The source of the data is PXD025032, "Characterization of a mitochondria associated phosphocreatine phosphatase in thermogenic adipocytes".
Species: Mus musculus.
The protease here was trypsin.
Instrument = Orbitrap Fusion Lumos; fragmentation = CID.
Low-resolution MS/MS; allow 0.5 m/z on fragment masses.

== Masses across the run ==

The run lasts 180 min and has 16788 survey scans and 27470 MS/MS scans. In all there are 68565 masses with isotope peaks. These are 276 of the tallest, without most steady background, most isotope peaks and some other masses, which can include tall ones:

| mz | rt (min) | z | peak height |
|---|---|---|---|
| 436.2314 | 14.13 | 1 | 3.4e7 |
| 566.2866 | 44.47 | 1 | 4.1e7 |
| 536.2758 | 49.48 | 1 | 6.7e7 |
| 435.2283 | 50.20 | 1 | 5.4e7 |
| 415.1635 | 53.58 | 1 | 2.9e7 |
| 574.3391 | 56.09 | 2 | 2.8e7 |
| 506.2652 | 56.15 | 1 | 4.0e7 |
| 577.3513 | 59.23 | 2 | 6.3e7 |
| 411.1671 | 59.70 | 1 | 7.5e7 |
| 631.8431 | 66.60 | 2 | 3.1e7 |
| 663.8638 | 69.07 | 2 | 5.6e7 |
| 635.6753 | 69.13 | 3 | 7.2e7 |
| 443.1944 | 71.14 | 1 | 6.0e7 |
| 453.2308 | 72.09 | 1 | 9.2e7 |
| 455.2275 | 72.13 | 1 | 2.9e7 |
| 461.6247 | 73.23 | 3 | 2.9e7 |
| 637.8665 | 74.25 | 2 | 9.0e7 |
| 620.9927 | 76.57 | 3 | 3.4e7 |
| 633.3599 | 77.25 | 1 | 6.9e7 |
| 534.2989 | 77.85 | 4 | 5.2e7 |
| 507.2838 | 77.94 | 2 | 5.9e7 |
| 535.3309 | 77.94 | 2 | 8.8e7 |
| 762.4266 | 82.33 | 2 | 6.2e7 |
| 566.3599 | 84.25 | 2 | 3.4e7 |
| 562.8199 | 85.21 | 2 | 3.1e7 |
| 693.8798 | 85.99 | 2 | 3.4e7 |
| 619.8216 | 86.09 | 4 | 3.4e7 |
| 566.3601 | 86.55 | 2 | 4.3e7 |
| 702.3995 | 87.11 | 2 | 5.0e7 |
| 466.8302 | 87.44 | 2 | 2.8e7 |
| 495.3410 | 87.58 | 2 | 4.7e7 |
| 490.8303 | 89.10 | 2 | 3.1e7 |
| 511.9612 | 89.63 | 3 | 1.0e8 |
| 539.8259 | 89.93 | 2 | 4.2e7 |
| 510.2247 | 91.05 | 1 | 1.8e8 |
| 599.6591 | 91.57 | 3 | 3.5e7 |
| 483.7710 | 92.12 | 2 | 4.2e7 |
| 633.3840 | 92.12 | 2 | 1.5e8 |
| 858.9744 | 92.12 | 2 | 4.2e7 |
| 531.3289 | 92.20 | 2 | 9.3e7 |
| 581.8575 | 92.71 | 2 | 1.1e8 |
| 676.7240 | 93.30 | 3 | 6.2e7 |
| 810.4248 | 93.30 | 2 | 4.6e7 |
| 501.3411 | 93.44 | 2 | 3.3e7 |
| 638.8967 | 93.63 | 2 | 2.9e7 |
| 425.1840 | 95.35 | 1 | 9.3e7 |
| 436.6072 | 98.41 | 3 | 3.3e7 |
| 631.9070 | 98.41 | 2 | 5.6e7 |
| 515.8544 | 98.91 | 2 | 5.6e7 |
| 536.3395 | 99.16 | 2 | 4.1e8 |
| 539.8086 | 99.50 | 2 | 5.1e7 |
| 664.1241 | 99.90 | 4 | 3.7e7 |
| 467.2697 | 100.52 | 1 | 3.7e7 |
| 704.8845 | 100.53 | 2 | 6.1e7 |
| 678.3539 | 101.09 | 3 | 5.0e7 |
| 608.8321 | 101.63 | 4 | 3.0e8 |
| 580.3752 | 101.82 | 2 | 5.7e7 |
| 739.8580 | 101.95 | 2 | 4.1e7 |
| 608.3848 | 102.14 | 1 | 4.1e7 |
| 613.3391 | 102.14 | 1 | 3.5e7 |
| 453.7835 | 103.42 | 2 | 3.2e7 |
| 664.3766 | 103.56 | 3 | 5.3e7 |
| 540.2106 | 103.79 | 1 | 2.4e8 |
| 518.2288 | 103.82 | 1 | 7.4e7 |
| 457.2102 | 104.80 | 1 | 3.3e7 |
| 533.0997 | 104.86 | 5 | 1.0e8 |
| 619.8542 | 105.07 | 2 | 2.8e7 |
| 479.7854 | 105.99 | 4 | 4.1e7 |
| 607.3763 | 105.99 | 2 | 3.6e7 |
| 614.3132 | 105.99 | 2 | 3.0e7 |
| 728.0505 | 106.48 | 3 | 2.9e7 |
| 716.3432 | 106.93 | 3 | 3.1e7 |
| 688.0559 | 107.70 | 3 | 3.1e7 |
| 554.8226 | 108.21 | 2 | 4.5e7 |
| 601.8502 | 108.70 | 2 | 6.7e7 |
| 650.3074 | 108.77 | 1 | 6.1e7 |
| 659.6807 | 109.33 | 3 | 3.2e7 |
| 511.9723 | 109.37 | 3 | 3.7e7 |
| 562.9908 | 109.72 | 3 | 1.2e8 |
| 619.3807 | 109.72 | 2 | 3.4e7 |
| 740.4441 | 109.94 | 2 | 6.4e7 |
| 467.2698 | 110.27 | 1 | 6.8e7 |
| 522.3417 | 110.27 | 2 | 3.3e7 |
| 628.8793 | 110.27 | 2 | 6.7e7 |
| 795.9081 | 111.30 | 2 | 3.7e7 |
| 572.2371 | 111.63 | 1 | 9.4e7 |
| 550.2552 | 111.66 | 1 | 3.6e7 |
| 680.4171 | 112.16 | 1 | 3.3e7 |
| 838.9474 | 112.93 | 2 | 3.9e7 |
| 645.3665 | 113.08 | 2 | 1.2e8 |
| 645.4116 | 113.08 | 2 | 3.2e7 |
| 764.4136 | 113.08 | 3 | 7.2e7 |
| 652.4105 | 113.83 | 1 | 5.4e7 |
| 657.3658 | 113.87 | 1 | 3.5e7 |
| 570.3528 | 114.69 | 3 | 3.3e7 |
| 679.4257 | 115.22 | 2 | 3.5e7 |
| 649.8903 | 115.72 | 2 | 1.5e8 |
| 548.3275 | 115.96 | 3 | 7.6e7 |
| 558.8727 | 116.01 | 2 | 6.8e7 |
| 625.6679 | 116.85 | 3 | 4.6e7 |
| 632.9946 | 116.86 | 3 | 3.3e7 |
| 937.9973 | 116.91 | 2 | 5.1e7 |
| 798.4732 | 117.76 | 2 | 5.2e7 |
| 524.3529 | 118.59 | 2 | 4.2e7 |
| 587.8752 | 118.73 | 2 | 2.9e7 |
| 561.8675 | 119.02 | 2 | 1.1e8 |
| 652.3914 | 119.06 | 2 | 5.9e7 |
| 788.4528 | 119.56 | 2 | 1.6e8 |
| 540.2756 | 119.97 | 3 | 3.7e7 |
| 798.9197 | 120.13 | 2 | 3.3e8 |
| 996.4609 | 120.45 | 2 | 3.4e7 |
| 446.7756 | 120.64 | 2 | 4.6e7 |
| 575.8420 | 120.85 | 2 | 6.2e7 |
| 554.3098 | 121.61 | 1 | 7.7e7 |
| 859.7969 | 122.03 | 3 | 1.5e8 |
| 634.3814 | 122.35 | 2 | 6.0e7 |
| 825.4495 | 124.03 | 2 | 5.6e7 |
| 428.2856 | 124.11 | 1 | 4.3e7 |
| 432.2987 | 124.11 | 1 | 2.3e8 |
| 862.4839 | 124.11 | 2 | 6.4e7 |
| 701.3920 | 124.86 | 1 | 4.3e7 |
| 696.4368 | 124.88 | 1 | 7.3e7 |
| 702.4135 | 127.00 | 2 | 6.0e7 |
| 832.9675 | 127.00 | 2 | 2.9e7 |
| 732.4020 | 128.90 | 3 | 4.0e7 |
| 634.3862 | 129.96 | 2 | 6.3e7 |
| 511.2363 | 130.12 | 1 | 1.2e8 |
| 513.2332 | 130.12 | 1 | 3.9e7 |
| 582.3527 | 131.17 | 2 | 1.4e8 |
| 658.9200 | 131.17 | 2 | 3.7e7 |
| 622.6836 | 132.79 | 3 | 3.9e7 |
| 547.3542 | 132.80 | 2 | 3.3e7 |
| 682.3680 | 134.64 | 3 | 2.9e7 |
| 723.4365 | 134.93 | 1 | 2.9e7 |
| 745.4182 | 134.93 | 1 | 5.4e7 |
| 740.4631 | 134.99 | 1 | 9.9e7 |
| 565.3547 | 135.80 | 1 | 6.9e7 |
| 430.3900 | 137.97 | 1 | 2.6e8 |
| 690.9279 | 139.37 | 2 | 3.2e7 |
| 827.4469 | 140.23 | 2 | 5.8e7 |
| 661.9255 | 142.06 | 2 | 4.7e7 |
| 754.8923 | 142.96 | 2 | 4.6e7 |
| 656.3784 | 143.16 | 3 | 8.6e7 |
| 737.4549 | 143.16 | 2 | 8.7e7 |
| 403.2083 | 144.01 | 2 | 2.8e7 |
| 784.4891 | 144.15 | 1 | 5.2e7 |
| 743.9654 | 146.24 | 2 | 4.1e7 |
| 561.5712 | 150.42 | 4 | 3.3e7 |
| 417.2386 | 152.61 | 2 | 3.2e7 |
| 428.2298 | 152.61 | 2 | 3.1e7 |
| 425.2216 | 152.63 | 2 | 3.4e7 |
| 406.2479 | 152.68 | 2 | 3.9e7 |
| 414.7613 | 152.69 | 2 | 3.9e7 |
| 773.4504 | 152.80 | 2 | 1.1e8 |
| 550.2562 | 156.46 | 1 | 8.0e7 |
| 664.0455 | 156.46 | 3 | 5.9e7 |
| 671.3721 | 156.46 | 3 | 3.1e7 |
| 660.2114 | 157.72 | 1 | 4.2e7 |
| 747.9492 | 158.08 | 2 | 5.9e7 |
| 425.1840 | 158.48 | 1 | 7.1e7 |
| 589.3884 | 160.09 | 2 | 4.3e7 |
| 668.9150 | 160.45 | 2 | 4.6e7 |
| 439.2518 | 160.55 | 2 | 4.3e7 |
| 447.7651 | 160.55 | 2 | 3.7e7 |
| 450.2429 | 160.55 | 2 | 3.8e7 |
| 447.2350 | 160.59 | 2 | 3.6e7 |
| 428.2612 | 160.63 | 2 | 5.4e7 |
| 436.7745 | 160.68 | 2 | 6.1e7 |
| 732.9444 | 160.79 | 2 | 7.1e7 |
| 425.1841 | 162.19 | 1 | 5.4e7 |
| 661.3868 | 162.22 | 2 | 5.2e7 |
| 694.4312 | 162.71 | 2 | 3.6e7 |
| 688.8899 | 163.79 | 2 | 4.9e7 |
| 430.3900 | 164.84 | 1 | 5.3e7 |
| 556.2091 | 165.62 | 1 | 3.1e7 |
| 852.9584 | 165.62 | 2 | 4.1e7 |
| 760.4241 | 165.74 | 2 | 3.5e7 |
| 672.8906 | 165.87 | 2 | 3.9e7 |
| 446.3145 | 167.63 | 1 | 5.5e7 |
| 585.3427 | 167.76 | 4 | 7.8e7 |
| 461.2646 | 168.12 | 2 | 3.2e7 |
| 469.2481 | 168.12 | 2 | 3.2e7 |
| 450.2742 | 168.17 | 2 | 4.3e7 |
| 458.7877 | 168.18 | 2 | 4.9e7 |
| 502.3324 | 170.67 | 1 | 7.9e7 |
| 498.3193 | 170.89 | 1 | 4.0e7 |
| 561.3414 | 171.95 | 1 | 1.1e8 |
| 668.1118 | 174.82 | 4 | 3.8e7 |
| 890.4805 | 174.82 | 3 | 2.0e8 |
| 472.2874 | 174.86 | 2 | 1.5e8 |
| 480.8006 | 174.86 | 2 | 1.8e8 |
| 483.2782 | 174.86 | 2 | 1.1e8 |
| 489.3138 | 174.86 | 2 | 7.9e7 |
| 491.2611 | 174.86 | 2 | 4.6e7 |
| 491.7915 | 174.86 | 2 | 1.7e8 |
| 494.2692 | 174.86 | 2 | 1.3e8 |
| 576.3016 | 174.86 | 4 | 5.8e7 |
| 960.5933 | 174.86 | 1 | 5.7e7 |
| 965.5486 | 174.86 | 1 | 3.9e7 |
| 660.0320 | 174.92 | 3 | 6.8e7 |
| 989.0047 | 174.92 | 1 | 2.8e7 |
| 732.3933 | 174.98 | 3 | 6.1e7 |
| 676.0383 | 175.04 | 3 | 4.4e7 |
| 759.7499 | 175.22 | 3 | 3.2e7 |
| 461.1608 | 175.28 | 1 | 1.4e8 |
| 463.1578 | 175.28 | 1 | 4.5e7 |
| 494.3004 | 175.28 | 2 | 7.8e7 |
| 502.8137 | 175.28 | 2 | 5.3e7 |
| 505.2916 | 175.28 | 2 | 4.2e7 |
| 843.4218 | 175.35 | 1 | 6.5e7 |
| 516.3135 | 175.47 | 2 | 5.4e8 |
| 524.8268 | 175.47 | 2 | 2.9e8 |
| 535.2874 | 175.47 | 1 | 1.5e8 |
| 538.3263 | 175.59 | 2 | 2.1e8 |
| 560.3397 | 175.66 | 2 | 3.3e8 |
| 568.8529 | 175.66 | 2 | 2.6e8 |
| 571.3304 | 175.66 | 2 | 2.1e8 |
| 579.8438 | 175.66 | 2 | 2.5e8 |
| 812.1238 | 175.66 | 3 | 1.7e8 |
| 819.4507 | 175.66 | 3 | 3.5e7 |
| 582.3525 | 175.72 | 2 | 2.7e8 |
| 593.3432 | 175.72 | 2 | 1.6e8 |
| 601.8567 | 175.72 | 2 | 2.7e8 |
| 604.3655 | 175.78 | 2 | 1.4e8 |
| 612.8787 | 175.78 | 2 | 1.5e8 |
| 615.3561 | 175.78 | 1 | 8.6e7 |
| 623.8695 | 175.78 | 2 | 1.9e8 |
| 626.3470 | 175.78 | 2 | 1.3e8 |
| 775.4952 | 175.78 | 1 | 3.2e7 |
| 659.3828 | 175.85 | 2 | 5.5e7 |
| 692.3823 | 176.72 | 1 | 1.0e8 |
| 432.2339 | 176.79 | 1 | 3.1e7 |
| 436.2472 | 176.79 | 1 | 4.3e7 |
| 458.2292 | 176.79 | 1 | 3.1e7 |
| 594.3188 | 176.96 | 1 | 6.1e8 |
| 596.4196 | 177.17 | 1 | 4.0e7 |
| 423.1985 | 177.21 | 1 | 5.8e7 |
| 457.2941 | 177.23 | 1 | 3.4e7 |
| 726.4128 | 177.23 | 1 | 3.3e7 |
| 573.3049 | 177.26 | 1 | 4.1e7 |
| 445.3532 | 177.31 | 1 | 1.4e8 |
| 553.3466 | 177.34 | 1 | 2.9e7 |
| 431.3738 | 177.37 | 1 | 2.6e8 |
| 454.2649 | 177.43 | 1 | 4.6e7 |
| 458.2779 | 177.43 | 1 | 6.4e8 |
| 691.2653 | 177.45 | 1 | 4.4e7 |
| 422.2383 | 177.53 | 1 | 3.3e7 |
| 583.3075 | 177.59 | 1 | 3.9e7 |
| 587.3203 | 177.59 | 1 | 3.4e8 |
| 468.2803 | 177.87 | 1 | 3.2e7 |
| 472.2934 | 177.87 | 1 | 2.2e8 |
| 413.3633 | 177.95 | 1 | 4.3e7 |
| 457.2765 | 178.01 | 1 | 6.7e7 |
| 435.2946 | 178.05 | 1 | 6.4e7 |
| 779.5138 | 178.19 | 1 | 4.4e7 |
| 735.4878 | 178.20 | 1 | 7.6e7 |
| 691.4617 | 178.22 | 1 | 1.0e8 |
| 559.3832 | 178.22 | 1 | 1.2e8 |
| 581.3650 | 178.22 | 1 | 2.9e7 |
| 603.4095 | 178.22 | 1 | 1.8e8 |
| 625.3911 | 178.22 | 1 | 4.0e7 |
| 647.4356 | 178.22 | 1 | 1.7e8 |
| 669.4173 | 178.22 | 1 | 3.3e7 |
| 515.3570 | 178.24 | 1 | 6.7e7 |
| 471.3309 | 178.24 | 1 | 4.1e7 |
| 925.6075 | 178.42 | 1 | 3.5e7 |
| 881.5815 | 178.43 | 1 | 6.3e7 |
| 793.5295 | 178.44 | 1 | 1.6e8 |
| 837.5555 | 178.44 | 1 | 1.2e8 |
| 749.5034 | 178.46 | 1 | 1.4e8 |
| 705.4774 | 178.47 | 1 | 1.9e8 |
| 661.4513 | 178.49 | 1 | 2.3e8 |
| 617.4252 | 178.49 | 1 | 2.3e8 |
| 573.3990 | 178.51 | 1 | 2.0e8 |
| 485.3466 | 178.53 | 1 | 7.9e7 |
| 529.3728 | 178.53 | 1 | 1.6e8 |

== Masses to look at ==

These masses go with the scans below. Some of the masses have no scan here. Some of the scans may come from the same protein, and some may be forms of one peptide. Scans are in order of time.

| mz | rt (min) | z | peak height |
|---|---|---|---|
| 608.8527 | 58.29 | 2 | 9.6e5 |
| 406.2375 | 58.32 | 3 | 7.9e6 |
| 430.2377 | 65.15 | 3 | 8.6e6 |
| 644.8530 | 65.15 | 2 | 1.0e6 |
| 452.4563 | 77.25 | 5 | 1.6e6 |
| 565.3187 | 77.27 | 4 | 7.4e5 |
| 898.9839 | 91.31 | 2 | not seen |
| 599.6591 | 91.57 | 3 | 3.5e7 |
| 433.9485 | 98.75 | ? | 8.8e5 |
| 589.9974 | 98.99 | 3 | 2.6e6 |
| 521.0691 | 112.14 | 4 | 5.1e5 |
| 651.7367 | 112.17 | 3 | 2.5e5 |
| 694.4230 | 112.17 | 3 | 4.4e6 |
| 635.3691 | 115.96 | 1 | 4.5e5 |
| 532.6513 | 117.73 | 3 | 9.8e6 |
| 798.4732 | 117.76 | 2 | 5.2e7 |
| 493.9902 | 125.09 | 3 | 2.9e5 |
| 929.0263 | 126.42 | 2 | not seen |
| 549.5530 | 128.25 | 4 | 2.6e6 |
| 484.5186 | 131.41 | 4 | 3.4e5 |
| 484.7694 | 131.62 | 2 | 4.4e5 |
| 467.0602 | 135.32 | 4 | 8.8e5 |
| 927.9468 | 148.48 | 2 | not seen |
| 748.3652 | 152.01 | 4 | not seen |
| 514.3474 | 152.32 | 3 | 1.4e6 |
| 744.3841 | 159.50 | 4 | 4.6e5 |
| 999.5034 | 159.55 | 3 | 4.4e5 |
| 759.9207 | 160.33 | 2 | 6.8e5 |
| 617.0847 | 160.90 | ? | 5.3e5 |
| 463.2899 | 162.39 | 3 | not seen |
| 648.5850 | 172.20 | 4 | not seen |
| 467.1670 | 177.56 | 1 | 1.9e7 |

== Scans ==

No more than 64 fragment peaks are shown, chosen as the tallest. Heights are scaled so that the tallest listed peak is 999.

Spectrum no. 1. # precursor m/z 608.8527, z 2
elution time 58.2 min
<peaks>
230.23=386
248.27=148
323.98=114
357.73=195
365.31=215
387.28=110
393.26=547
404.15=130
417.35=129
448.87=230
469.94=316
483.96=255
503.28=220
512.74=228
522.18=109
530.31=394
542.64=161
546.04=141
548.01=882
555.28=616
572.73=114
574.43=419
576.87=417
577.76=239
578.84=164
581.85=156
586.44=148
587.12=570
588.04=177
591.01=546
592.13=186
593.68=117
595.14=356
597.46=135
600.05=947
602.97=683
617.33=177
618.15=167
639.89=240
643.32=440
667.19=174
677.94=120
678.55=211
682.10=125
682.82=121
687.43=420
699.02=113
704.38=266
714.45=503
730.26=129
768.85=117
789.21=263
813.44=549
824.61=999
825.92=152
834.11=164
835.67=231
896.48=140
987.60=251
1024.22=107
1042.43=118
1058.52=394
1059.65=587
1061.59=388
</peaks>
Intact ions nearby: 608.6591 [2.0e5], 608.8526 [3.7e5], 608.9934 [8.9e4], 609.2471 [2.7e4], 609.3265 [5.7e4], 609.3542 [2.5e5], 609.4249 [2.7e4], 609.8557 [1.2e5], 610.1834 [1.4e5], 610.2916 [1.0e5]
Explained peaks:
365.31 a1
393.26 b1
404.15 y3
503.28 y4
530.31 b2
574.43 y5
600.05 parent-H2O²⁺
643.32 b3
687.43 y6
714.45 b4
813.44 b5
824.61 y7
896.48 b6-H2O
Proposed sequence: (+229.16)-YHLAVTQR
Chance of being right: 0.99
From: Amine oxidase [copper-containing] 3 (Aoc3, O70423)

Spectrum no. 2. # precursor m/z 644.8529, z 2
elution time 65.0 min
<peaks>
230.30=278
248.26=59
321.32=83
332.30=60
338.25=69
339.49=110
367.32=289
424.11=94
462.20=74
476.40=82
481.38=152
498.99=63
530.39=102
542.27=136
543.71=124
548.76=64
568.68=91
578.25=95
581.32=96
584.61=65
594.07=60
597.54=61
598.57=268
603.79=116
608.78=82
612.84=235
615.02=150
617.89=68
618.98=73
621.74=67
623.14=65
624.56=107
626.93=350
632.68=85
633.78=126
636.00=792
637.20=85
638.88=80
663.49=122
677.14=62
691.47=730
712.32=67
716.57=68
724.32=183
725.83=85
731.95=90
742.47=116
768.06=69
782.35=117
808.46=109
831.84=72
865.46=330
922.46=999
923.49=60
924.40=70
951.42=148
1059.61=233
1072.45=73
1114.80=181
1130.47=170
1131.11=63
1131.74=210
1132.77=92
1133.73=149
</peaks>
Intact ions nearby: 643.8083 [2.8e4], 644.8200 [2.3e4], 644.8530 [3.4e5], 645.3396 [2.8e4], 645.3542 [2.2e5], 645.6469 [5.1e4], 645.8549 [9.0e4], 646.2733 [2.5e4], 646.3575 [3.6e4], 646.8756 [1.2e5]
Explained peaks:
338.25 y2
339.49 a1
367.32 b1
424.11 b2
481.38 b3
578.25 b4
581.32 y4-NH3
598.57 y4
636.00 parent-H2O²⁺
691.47 b5
808.46 y6
865.46 y7
922.46 y8
923.49 y8 M+1
951.42 b7
1114.80 b8
Proposed sequence: (+229.16)-HGGPLPYYR
Chance of being right: 0.99
From: Amine oxidase [copper-containing] 3 (Aoc3, O70423) (or a close relative)

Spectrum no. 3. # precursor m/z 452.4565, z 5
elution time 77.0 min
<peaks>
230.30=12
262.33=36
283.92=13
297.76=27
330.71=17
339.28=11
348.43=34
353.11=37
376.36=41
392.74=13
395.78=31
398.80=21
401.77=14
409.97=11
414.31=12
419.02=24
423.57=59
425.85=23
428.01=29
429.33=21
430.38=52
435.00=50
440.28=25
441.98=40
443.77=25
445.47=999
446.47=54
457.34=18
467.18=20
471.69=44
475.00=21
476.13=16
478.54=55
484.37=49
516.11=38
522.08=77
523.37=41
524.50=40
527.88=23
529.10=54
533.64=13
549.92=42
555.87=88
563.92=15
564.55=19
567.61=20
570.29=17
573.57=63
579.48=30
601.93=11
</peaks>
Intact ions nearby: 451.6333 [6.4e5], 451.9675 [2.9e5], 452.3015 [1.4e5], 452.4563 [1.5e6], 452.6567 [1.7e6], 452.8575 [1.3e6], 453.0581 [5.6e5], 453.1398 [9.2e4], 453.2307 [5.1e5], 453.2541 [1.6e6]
Explained peaks:
376.36 y1
523.37 y2
555.87 y13³⁺
Proposed sequence: (+229.16)-VGAHTLGTVHTHSAHFK(+229.16)
Chance of being right: 0.98
From: Amine oxidase [copper-containing] 3 (Aoc3, O70423)

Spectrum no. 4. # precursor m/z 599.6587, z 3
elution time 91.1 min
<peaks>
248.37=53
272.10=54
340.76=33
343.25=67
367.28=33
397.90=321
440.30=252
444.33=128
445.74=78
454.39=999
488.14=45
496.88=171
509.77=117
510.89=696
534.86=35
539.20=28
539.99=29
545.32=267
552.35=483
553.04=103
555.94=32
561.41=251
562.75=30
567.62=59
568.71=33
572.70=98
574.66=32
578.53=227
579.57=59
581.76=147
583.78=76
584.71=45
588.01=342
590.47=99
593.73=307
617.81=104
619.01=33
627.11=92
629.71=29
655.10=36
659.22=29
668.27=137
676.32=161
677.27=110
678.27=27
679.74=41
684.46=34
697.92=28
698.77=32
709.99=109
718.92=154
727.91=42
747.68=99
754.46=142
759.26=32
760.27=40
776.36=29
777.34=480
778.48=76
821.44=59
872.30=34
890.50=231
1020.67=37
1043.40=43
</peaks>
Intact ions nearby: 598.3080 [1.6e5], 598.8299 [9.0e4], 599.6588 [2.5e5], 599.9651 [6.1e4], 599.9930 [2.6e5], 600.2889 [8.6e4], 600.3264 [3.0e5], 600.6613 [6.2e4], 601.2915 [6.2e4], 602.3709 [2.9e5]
Explained peaks:
272.10 y2
340.76 b4²⁺
343.25 y3
367.28 b1
397.90 b5²⁺
444.33 y4
445.74 y8²⁺
454.39 b6²⁺
510.89 b7²⁺
545.32 y5
552.35 b3
561.41 b8²⁺
593.73 parent-H2O³⁺
617.81 b9-H2O²⁺
627.11 b9²⁺
676.32 y6
718.92 b11-H2O²⁺
727.91 b11²⁺
754.46 b12-H2O²⁺
777.34 y7
778.48 y7 M+1
890.50 y8
1020.67 b7
Proposed sequence: (+229.16)-HQGQNLLTMTTAPR
Chance of being right: 0.99
From: Amine oxidase [copper-containing] 3 (Aoc3, O70423)

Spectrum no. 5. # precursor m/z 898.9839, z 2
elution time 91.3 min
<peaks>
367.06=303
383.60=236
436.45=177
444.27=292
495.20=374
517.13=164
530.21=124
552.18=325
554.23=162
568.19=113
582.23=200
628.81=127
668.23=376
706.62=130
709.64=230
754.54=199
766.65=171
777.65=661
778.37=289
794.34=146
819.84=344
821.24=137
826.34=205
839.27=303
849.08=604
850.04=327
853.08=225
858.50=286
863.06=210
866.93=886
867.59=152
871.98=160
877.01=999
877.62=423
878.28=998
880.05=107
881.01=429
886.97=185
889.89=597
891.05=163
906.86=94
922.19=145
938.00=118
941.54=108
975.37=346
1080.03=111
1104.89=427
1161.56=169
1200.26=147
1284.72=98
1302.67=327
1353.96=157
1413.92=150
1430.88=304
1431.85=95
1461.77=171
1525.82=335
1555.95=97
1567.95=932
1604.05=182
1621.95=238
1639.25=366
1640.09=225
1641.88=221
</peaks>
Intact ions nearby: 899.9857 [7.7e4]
The same neutral mass as scan 4, in a different charge state and at about the same time. The peaks in common include scan 4's b1, b3, y4 and y7.
Explained peaks:
367.06 b1
444.27 y4
495.20 b2
552.18 b3
777.65 y7
794.34 b5
889.89 parent-H2O²⁺
1284.72 y12-H2O
1302.67 y12
1353.96 b10
1430.88 y13
1431.85 y13 M+1
1525.82 b12
Proposed sequence: (+229.16)-HQGQNLLTMTTAPR
Chance of being right: 0.99
From: Amine oxidase [copper-containing] 3 (Aoc3, O70423)

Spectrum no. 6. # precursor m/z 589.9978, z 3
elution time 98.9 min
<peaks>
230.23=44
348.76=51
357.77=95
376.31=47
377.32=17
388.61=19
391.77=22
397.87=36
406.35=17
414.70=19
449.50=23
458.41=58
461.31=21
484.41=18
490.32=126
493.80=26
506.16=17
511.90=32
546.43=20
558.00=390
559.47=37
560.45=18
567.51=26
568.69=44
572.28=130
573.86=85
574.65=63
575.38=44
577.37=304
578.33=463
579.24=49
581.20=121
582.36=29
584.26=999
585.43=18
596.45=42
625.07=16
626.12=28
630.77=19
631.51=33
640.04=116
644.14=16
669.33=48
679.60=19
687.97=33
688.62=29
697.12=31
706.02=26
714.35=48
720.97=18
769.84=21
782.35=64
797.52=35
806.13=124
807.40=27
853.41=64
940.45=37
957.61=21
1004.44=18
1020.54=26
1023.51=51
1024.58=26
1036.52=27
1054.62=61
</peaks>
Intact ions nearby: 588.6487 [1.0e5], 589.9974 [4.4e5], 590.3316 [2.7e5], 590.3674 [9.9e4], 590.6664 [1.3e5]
Explained peaks:
357.77 y4²⁺
376.31 y1
377.32 y1 M+1
458.41 y6²⁺
490.32 y2
493.80 y7²⁺
577.37 y3
584.26 parent-H2O³⁺
596.45 b8²⁺
640.04 b9²⁺
669.33 b3
714.35 y4
782.35 b4
853.41 b5
940.45 b6
1036.52 b7-H2O
1054.62 b7
Proposed sequence: (+229.16)-YLYLASNHSNK(+229.16)
Chance of being right: 0.99
From: Amine oxidase [copper-containing] 3 (Aoc3, O70423)

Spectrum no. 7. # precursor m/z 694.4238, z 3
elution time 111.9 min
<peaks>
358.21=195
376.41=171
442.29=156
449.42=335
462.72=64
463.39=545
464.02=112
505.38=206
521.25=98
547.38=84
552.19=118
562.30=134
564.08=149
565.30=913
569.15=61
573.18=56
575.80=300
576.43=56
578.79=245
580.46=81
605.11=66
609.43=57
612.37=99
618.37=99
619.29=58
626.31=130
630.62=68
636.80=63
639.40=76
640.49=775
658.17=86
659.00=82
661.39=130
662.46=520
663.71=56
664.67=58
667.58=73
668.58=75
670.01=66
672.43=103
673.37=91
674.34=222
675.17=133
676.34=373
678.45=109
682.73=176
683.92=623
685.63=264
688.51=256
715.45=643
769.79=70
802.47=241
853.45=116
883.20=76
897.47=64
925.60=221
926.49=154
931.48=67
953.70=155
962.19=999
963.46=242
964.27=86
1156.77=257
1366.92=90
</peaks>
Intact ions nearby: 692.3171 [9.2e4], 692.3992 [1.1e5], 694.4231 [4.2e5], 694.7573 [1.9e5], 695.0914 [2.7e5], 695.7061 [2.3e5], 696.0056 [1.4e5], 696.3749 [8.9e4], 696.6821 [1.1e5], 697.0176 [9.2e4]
Explained peaks:
376.41 y1
463.39 b5²⁺
505.38 y2
521.25 y7-H2O²⁺
575.80 b7²⁺
578.79 y8²⁺
618.37 y3
626.31 y9-H2O²⁺
640.49 b8²⁺
683.92 y10²⁺ or b9²⁺
688.51 parent-H2O³⁺
715.45 y4 or b3
802.47 y5
853.45 b12²⁺
925.60 b5
926.49 b5 M+1
931.48 y6
1156.77 y8
1366.92 y10 or b9
Proposed sequence: (+229.16)-AGK(+229.16)PLPQESPIEK(+229.16)
Chance of being right: 0.99
From: Amine oxidase [copper-containing] 3 (Aoc3, O70423)

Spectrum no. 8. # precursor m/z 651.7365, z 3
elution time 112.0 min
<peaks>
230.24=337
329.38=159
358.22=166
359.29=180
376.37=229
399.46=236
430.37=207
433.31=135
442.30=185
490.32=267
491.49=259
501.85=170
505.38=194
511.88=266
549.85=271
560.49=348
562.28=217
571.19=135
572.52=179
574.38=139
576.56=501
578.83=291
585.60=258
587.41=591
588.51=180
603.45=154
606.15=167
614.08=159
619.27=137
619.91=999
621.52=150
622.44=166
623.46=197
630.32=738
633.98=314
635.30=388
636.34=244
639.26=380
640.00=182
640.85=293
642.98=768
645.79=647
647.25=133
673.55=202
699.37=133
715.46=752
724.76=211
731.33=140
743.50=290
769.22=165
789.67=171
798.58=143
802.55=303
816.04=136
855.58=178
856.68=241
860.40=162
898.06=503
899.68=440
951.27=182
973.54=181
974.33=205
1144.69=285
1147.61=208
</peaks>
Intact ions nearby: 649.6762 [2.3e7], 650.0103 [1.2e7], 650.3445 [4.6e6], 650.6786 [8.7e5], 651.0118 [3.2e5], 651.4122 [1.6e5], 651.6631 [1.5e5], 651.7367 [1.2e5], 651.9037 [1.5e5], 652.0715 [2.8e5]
Compared with scan 7, the neutral mass is about 128.06 Da lighter. The two peak together, so the shorter may have broken off the longer in the ion source. Shared peaks include scan 7's y1, y2, y5 and y8²⁺. Moved by the same mass, divided by the ion's charge: that scan's b5²⁺ to 399.46 (b3²⁺ here), b7²⁺ to 511.88 (b5²⁺ here), b8²⁺ to 576.56 (b6²⁺ here), b12²⁺ to 789.67 (b10²⁺ here).
Explained peaks:
358.22 y1-H2O or y4²⁺
359.29 y1-NH3
376.37 y1
399.46 b3²⁺
505.38 y2
511.88 b5²⁺
576.56 b6²⁺
578.83 y8²⁺
587.41 b1
588.51 b1 M+1
619.91 b7²⁺
635.30 y9²⁺
645.79 parent-H2O³⁺
715.46 y4
789.67 b10²⁺
802.55 y5
Proposed sequence: (+229.16)-K(+229.16)PLPQESPIEK(+229.16)
Chance of being right: 0.99
From: Amine oxidase [copper-containing] 3 (Aoc3, O70423)

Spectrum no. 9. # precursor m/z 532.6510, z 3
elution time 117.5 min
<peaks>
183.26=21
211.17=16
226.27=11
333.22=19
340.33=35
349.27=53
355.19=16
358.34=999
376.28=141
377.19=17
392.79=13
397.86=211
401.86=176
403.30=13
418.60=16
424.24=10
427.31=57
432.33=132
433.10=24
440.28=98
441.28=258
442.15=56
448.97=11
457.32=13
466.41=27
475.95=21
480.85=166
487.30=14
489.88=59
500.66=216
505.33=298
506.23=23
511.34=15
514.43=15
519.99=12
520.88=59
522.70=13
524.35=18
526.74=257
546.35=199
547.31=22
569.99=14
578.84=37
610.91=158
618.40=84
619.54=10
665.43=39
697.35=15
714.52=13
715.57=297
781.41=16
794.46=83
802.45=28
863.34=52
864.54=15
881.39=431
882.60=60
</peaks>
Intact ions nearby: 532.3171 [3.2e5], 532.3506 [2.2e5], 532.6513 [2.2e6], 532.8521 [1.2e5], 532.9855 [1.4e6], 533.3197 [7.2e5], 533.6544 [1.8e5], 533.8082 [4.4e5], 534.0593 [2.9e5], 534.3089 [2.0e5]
Relative to scan 8, this peptide measures about 357.26 Da lighter. The peaks in common include that scan's y1, y2, y4, y5 and y8²⁺. Shifted by that mass, divided by the ion's charge: scan 8's b6²⁺ to 397.86 (b5²⁺ here), b7²⁺ to 441.28 (b6²⁺ here), b10²⁺ to 610.91 (b9²⁺ here).
Explained peaks:
358.34 y4²⁺ or y1-H2O
376.28 y1
377.19 y1 M+1
397.86 b5²⁺
401.86 y5²⁺
432.33 b6-H2O²⁺
440.28 b2
441.28 b6²⁺
466.41 y6²⁺
480.85 b7-H2O²⁺
489.88 b7²⁺
505.33 y2
506.23 y2 M+1
526.74 parent-H2O³⁺
546.35 b8²⁺
578.84 y8²⁺
610.91 b9²⁺
618.40 y3
619.54 y3 M+1
665.43 b4
715.57 y4
794.46 b5
802.45 y5
881.39 b6
Proposed sequence: (+229.16)-PLPQESPIEK(+229.16)
Chance of being right: 0.99
From: Amine oxidase [copper-containing] 3 (Aoc3, O70423)

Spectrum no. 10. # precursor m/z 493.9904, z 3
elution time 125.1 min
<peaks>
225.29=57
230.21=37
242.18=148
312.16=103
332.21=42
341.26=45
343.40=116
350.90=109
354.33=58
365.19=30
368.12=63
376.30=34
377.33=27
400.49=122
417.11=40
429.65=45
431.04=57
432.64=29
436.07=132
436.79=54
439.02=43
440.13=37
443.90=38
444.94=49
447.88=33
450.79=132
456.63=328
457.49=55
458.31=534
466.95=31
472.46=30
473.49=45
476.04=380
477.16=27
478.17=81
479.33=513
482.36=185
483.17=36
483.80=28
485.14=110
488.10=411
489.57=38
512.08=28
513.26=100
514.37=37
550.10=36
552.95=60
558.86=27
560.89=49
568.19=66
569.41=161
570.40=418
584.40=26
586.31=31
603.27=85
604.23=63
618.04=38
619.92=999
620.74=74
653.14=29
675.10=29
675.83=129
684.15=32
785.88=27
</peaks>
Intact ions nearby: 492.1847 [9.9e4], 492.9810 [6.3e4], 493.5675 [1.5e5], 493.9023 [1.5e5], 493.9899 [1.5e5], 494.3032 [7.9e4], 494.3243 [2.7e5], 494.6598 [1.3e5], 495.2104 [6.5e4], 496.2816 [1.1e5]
Explained peaks:
242.18 b2
343.40 y3
350.90 y4²⁺
400.49 y5²⁺
456.63 y10³⁺ or y6²⁺
488.10 parent-H2O³⁺
513.26 y7²⁺
569.41 b8²⁺
570.40 y8²⁺
619.92 y9²⁺
Proposed sequence: LQVNILVK(+229.16)PAR
Chance of being right: 0.99
From: Platelet glycoprotein 4 (Cd36, Q08857)

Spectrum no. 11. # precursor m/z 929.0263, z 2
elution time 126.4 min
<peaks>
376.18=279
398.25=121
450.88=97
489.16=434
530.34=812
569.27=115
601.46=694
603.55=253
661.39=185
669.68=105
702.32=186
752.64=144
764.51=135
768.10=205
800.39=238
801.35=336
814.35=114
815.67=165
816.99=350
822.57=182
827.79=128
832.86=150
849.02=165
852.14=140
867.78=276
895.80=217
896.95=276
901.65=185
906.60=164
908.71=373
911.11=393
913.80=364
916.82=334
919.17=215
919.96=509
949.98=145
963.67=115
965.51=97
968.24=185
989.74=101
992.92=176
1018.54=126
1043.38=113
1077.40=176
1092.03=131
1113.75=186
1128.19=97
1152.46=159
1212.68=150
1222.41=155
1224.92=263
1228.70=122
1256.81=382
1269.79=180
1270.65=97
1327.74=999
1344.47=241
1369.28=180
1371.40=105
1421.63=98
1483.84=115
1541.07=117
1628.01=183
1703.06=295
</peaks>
Explained peaks:
376.18 y1
489.16 b3
530.34 y3
601.46 y4
702.32 b5
801.35 b6
814.35 y6
919.96 parent-H2O²⁺
1043.38 b8
1256.81 b10
1269.79 y10
1270.65 y10 M+1
1327.74 b11
1483.84 y12
1541.07 y13
Proposed sequence: (+229.16)-SGDVNVEINVAPGK(+229.16)
Chance of being right: 0.99
From: Keratin, type I cytoskeletal 9 (KRT9, P35527, Homo sapiens) (or a close relative), a common contaminant

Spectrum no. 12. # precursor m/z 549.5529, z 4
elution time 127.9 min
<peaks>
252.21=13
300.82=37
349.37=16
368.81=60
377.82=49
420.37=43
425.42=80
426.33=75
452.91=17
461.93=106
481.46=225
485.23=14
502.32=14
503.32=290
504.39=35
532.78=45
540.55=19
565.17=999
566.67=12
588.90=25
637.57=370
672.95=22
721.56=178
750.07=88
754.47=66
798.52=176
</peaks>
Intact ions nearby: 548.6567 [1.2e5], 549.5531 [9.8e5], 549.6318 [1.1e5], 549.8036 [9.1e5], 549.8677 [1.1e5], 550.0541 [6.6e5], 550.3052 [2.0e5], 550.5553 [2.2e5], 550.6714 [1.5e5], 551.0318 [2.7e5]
Explained peaks:
425.42 y11³⁺
461.93 b8²⁺
481.46 y13³⁺
503.32 b3
504.39 b3 M+1
532.78 y15³⁺
565.17 y16³⁺
588.90 y10²⁺
637.57 y11²⁺
672.95 y12²⁺
721.56 y13²⁺
750.07 y14²⁺
754.47 b6
798.52 y15²⁺
Proposed sequence: (+229.16)-SSVPPGPAPPLQFHPQGPR
Chance of being right: 0.90
From: Amine oxidase [copper-containing] 3 (Aoc3, O70423)

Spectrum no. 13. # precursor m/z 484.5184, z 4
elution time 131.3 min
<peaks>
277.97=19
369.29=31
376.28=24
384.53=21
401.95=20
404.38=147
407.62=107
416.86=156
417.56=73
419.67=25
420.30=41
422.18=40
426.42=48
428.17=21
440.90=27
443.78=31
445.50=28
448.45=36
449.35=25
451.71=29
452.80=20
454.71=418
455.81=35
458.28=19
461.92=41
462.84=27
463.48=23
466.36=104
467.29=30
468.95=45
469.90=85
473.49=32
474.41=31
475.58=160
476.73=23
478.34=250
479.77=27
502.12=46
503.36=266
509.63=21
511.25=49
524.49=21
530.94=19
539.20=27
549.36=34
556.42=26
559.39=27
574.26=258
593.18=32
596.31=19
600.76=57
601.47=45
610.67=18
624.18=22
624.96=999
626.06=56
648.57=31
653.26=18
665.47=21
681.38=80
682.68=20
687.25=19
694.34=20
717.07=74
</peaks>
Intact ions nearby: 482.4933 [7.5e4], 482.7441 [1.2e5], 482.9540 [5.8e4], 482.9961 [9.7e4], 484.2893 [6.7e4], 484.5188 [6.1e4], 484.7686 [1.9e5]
Relative to scan 1, this peptide measures about 718.35 Da heavier. Recurring here: scan 1's y3, y4 and y5.
Explained peaks:
404.38 y3
448.45 b2
454.71 b9³⁺
503.36 y4
549.36 b3
574.26 y5
624.96 b8²⁺
681.38 b9²⁺
Proposed sequence: (+229.16)-AFTWGRYHLAVTQR
Chance of being right: 0.99
From: Amine oxidase [copper-containing] 3 (Aoc3, O70423)

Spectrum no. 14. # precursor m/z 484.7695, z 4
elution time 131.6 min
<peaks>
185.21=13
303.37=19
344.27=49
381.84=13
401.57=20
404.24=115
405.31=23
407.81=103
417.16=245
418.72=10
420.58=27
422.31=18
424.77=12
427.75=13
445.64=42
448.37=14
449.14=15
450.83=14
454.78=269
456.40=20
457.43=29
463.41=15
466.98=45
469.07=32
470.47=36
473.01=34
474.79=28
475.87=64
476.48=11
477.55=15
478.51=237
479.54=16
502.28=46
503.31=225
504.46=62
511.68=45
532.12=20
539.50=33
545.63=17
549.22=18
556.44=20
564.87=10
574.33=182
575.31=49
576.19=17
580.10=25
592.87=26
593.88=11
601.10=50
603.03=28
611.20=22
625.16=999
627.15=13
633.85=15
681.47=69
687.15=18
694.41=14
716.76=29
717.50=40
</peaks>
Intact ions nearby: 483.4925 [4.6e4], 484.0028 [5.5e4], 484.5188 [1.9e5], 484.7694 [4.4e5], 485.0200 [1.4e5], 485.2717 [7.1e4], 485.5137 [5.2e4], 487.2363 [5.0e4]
Explained peaks:
404.24 y3
405.31 y3 M+1
417.16 b8³⁺
454.78 b9³⁺
478.51 b10³⁺
503.31 y4
504.46 y4 M+1
574.33 y5
575.31 y5 M+1
601.10 y10²⁺
625.16 b8²⁺
681.47 b9²⁺
Proposed sequence: (+229.16)-AFTWGRYHLAVTQR at M+1
Chance of being right: 0.99
From: Amine oxidase [copper-containing] 3 (Aoc3, O70423)

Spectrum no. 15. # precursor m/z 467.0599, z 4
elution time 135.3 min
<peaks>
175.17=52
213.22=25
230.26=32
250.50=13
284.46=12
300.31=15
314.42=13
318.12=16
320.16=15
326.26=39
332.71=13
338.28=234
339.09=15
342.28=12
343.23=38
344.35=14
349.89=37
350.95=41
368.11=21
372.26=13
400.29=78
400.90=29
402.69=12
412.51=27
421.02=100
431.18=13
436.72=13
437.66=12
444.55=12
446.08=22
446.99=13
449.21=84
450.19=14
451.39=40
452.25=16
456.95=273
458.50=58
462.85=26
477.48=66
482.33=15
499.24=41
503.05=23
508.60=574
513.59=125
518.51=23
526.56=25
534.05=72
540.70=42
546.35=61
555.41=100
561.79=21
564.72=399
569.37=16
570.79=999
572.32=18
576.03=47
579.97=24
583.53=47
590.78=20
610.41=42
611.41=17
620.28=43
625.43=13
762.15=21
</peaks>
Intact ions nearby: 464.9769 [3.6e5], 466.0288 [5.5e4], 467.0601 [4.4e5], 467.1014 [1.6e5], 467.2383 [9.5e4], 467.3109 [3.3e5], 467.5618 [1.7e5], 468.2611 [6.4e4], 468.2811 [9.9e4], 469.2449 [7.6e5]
Compared with scan 10, this peptide measures about 385.26 Da heavier. Shared peaks include scan 10's y3, y7²⁺ and y8²⁺. Moved by the same mass, divided by the ion's charge: that scan's b8²⁺ to 762.15 (b9²⁺ here).
Explained peaks:
175.17 y1
343.23 y3
421.02 b5²⁺
456.95 y6²⁺
477.48 b6²⁺
499.24 b2
508.60 b9³⁺
513.59 y7²⁺
534.05 b7²⁺
564.72 b11³⁺
570.79 y8²⁺
583.53 b8²⁺
610.41 b3-NH3
611.41 b3-NH3 M+1
762.15 b9²⁺
Proposed sequence: (+229.16)-RLQVNILVK(+229.16)PAR
Chance of being right: 0.99
From: Platelet glycoprotein 4 (Cd36, Q08857)

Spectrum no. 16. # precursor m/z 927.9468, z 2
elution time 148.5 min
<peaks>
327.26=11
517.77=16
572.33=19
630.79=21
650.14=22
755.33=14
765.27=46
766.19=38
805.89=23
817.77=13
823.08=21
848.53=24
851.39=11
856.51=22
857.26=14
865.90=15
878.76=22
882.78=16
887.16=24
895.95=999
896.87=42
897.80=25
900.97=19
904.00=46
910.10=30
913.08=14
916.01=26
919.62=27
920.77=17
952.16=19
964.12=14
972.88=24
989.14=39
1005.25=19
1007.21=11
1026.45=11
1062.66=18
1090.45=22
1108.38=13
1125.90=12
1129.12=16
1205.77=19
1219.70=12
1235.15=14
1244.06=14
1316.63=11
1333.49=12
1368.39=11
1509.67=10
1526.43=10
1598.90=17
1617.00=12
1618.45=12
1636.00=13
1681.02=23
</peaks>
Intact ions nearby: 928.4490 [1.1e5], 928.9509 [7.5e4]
Explained peaks:
650.14 b3
765.27 b4
848.53 y6
1090.45 y8
1681.02 b11
Proposed sequence: (+229.16)-EYQDIEEM(+15.99)IFHR
Chance of being right: 0.90
From: Amine oxidase [copper-containing] 3 (Aoc3, O70423)

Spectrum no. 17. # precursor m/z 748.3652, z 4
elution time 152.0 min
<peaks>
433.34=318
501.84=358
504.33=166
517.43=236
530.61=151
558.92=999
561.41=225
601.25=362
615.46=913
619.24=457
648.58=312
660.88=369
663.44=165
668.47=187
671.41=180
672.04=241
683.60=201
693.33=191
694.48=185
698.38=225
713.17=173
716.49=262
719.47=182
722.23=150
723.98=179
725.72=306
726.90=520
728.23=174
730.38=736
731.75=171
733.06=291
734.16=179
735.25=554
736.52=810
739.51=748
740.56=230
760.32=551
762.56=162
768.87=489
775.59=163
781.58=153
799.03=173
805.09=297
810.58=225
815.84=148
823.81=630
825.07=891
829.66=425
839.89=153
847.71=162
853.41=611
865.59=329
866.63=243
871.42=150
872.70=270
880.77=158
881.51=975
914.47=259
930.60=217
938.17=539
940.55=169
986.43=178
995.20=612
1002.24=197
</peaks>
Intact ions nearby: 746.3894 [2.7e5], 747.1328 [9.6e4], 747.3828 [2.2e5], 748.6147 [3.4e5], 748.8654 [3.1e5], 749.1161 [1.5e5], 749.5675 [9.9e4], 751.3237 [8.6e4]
Explained peaks:
433.34 y2
501.84 b6²⁺
504.33 y3
558.92 b7²⁺
561.41 y4
601.25 b3
615.46 b8²⁺
648.58 y5
672.04 b9²⁺
735.25 y6
736.52 b10²⁺
760.32 y13²⁺
825.07 y14²⁺
865.59 b5
881.51 y15²⁺
938.17 y16²⁺
995.20 y17²⁺
Proposed sequence: (+229.16)-EIETYHNLLEGGQEDFESSGAGK(+229.16) and a sodium ion in place of a proton (+21.982 Da), position not fixed by the fragments
Chance of being right: 0.90
From: Keratin, type I cytoskeletal 9 (KRT9, P35527, Homo sapiens) (or a close relative), a common contaminant

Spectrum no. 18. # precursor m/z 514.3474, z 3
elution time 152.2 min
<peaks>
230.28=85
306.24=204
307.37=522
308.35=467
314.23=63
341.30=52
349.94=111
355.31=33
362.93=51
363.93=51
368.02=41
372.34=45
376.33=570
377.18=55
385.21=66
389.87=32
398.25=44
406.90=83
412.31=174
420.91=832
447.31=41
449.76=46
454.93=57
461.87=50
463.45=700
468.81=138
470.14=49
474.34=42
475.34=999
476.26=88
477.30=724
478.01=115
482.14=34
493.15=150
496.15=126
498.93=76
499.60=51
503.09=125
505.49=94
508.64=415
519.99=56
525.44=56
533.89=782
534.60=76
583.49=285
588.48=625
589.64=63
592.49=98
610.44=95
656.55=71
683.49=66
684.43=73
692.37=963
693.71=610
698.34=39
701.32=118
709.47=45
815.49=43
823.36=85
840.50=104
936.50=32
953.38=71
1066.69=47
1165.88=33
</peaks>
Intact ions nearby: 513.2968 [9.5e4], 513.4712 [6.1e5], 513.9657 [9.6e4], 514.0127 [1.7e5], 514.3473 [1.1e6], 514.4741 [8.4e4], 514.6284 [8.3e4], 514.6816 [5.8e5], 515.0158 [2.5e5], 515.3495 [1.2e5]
Compared with scan 15, this peptide measures about 324.19 Da lighter. Recurring here: that scan's b5²⁺, b6²⁺, b7²⁺ and b8²⁺.
Explained peaks:
314.23 b3²⁺
376.33 y1
377.18 y1 M+1
420.91 b5²⁺
475.34 y2
476.26 y2 M+1
477.30 b6²⁺
508.64 parent-H2O³⁺
533.89 b7²⁺
583.49 b8²⁺
588.48 y3
589.64 y3 M+1
610.44 b3-NH3
701.32 y4
709.47 b4-NH3
815.49 y5
840.50 b5
1066.69 b7
1165.88 b8
Proposed sequence: (+229.16)-RLQVNILVK(+229.16)
Chance of being right: 0.99
From: Platelet glycoprotein 4 (Cd36, Q08857)

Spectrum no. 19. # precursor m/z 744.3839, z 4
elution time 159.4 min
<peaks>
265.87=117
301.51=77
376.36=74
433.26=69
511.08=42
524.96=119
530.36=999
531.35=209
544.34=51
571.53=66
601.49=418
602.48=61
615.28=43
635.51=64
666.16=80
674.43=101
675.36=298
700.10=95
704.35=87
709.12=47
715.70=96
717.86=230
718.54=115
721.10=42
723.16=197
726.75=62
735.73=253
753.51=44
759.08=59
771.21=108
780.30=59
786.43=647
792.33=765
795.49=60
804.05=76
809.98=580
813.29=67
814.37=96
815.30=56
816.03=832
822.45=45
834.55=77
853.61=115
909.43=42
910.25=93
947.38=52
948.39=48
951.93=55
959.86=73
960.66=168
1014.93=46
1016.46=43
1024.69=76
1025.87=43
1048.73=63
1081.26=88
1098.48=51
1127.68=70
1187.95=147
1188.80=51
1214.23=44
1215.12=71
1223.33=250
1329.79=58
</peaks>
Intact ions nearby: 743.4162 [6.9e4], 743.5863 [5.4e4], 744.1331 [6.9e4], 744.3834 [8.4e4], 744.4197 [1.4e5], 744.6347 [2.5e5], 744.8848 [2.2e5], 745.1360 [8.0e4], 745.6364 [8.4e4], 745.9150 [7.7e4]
Compared with scan 11, this peptide measures about 1117.47 Da heavier. Shared peaks include scan 11's y1, y3 and y4.
Explained peaks:
265.87 y3²⁺
376.36 y1
433.26 y2
524.96 b7²⁺
530.36 y3
531.35 y3 M+1
601.49 y4
602.48 y4 M+1
635.51 y10²⁺
674.43 b10²⁺
717.86 b11²⁺
771.21 y13²⁺
804.05 b13²⁺
814.37 y6 or y14²⁺
853.61 b14²⁺
910.25 b15²⁺
947.38 b6
959.86 b16²⁺
1024.69 b17²⁺
1081.26 b18²⁺
1187.95 b20²⁺
1214.23 b21-H2O²⁺
1223.33 b21²⁺
Proposed sequence: (+229.16)-EEMSQLTGQNSGDVNVEINVAPGK(+229.16)
Chance of being right: 0.90
From: Keratin, type I cytoskeletal 9 (KRT9, P35527, Homo sapiens) (or a close relative), a common contaminant

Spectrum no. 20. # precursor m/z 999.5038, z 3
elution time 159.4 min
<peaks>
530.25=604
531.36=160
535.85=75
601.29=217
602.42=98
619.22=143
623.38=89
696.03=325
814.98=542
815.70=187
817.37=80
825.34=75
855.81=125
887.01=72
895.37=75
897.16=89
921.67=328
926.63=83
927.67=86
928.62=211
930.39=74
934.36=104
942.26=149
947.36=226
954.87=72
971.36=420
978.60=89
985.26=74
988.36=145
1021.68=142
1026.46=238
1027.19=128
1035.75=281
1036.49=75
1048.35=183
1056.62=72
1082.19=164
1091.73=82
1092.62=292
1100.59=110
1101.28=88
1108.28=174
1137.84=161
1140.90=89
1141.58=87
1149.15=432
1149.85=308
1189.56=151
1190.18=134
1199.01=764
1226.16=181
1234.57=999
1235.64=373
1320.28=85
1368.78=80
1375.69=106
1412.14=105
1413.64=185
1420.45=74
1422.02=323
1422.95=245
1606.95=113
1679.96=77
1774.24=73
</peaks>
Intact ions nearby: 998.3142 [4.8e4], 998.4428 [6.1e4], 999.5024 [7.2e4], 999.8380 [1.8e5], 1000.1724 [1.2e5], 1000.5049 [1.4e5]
Explained peaks:
530.25 y3
531.36 y3 M+1
601.29 y4
602.42 y4 M+1
619.22 b3
814.98 b13²⁺
817.37 b5-NH3 or y14-NH3²⁺
825.34 y14²⁺
921.67 b15²⁺
930.39 b6-NH3
947.36 b6
971.36 b16²⁺
1026.46 b17-H2O²⁺
1035.75 b17²⁺
1048.35 b7
1056.62 y8
1082.19 y19²⁺
1149.15 b19²⁺
1189.56 y21²⁺ or b20-H2O²⁺
1199.01 b20²⁺
1234.57 b21²⁺
1368.78 y11
Proposed sequence: (+229.16)-EEMSQLTGQNSGDVNVEINVAPGK(+229.16) plus a sodium ion in place of a proton (+21.982 Da), site not determined
Chance of being right: 0.40
From: Keratin, type I cytoskeletal 9 (KRT9, P35527, Homo sapiens) (or a close relative), a common contaminant, if the peptide is right

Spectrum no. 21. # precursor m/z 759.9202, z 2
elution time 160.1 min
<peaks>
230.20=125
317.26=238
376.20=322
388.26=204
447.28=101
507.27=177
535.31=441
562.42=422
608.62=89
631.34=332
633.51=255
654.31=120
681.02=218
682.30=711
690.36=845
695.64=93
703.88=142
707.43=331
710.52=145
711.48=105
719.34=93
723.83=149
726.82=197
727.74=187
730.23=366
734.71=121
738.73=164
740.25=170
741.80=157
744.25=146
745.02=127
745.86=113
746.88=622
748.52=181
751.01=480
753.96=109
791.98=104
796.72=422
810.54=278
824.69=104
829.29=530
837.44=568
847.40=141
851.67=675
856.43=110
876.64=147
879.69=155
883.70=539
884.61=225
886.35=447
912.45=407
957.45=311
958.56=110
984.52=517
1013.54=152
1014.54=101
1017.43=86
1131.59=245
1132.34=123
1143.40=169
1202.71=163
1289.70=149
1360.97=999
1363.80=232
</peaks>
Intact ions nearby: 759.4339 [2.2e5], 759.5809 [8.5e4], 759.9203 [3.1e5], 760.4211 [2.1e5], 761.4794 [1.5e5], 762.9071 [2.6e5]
Explained peaks:
317.26 b1
376.20 y1
388.26 b2
507.27 a3
535.31 b3
562.42 y3
654.31 a4
682.30 b4
690.36 y5
751.01 parent-H2O²⁺
829.29 b5
837.44 y6
886.35 b6
957.45 b7
958.56 b7 M+1
984.52 y7
1014.54 b8
1131.59 y8
1143.40 b9
1202.71 y9
Proposed sequence: (+229.16)-SAFFFGAGEK(+229.16)
Chance of being right: 0.99
From: Amine oxidase [copper-containing] 3 (Aoc3, O70423)

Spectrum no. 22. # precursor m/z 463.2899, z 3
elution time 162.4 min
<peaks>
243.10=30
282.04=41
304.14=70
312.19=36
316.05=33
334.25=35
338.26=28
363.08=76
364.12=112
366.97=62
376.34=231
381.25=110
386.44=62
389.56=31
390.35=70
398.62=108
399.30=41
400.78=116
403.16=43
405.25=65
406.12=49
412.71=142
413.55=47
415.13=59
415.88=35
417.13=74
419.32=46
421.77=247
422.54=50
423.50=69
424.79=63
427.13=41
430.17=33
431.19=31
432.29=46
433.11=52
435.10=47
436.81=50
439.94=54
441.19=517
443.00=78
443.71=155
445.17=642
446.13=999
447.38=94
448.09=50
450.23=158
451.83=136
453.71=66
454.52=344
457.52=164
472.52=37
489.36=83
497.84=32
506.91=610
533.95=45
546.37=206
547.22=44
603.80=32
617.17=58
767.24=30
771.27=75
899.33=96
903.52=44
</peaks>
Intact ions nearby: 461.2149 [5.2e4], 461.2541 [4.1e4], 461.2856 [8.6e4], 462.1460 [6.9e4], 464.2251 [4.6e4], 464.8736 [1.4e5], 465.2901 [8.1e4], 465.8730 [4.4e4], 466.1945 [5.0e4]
Explained peaks:
376.34 y1
412.71 b6-H2O²⁺
421.77 b6²⁺
441.19 b7-H2O²⁺
450.23 b7²⁺
457.52 parent-H2O³⁺
489.36 y2
506.91 b8²⁺
546.37 y3
547.22 y3 M+1
899.33 b7
Proposed sequence: (+229.16)-VDLDVAGLK(+229.16)
Chance of being right: 0.90
From: Amine oxidase [copper-containing] 3 (Aoc3, O70423)

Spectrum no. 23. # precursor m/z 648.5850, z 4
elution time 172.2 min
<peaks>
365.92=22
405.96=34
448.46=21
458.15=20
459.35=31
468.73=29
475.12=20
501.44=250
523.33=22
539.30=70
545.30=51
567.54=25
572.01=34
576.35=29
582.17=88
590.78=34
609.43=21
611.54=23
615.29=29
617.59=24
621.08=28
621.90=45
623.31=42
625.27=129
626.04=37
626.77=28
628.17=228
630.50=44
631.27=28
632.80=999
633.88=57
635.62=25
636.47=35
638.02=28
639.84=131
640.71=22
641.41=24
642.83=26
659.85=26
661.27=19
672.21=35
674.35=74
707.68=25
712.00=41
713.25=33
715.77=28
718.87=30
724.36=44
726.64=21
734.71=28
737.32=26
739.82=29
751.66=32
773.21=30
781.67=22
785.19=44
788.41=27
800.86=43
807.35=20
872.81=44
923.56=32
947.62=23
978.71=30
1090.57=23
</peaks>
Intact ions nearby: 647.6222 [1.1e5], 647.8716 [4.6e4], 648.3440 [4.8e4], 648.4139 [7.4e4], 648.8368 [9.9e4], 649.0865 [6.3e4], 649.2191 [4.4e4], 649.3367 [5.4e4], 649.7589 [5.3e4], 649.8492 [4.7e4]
Explained peaks:
459.35 y3
501.44 b10³⁺
582.17 b12³⁺ or b3
625.27 b13³⁺
632.80 y14³⁺
1090.57 y8
Proposed sequence: (+229.16)-RPVLDREYQDIEEM(+15.99)IFHR
Chance of being right: 0.85
From: Amine oxidase [copper-containing] 3 (Aoc3, O70423)

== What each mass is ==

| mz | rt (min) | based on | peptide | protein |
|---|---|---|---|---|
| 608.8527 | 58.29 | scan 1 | (+229.16)-YHLAVTQR | Aoc3 |
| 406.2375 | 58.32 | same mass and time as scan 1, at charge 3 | (+229.16)-YHLAVTQR | Aoc3 |
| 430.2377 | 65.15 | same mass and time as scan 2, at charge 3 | (+229.16)-HGGPLPYYR | Aoc3 (or a close relative) |
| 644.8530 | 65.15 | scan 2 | (+229.16)-HGGPLPYYR | Aoc3 (or a close relative) |
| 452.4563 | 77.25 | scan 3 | (+229.16)-VGAHTLGTVHTHSAHFK(+229.16) | Aoc3 |
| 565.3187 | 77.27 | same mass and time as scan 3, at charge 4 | (+229.16)-VGAHTLGTVHTHSAHFK(+229.16) | Aoc3 |
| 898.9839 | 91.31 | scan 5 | (+229.16)-HQGQNLLTMTTAPR | Aoc3 |
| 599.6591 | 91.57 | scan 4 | (+229.16)-HQGQNLLTMTTAPR | Aoc3 |
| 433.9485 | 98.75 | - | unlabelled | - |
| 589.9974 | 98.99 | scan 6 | (+229.16)-YLYLASNHSNK(+229.16) | Aoc3 |
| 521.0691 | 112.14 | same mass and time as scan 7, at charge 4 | (+229.16)-AGK(+229.16)PLPQESPIEK(+229.16) | Aoc3 |
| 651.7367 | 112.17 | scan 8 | (+229.16)-K(+229.16)PLPQESPIEK(+229.16) | Aoc3 |
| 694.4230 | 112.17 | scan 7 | (+229.16)-AGK(+229.16)PLPQESPIEK(+229.16) | Aoc3 |
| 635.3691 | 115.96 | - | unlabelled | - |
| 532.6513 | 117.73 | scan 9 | (+229.16)-PLPQESPIEK(+229.16) | Aoc3 |
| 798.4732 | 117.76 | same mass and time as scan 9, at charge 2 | (+229.16)-PLPQESPIEK(+229.16) | Aoc3 |
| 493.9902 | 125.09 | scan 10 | LQVNILVK(+229.16)PAR | Cd36 |
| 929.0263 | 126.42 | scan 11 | (+229.16)-SGDVNVEINVAPGK(+229.16) | KRT9 of Homo sapiens (or a close relative), a contaminant |
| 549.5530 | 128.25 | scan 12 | (+229.16)-SSVPPGPAPPLQFHPQGPR | Aoc3 |
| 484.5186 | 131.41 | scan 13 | (+229.16)-AFTWGRYHLAVTQR | Aoc3 |
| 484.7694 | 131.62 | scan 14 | (+229.16)-AFTWGRYHLAVTQR at M+1 | Aoc3 |
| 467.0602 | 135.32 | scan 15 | (+229.16)-RLQVNILVK(+229.16)PAR | Cd36 |
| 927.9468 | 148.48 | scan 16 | (+229.16)-EYQDIEEM(+15.99)IFHR | Aoc3 |
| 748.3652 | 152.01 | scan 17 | (+229.16)-EIETYHNLLEGGQEDFESSGAGK(+229.16) plus a sodium ion in place of a proton (+21.982 Da), site not determined | KRT9 of Homo sapiens (or a close relative), a contaminant |
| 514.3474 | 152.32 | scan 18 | (+229.16)-RLQVNILVK(+229.16) | Cd36 |
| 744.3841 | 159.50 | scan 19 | (+229.16)-EEMSQLTGQNSGDVNVEINVAPGK(+229.16) | KRT9 of Homo sapiens (or a close relative), a contaminant |
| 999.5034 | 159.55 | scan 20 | (+229.16)-EEMSQLTGQNSGDVNVEINVAPGK(+229.16) with a sodium ion in place of a proton (+21.982 Da) (unlocalised) (only a guess) | KRT9 of Homo sapiens (or a close relative), a contaminant, if the peptide is right |
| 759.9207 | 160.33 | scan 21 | (+229.16)-SAFFFGAGEK(+229.16) | Aoc3 |
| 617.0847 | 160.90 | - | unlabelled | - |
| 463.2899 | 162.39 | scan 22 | (+229.16)-VDLDVAGLK(+229.16) | Aoc3 |
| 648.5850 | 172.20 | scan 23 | (+229.16)-RPVLDREYQDIEEM(+15.99)IFHR | Aoc3 |
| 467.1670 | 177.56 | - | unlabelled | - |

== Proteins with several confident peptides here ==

- Scans 1, 2, 3, 4, 5, 6, 7, 8, 9, 12, 13, 14, 16, 21, 22 and 23: 14 peptides of Amine oxidase [copper-containing] 3 (Aoc3, O70423). These scans cover residues 160-186, 203-216, 304-322, 497-506, 511-536, 586-596 and 611-637 of its 765 residues. 1 of the peptides could also come from a close relative.
- Scans 10, 15 and 18: 3 peptides of Platelet glycoprotein 4 (Cd36, Q08857). These scans cover residues 386-397 of its 472 residues.
- Scans 11, 17 and 19: 3 peptides of Keratin, type I cytoskeletal 9 (KRT9, P35527, Homo sapiens), a common contaminant. These scans cover residues 294-317 and 450-472 of its 623 residues. Scan 20 may belong here too.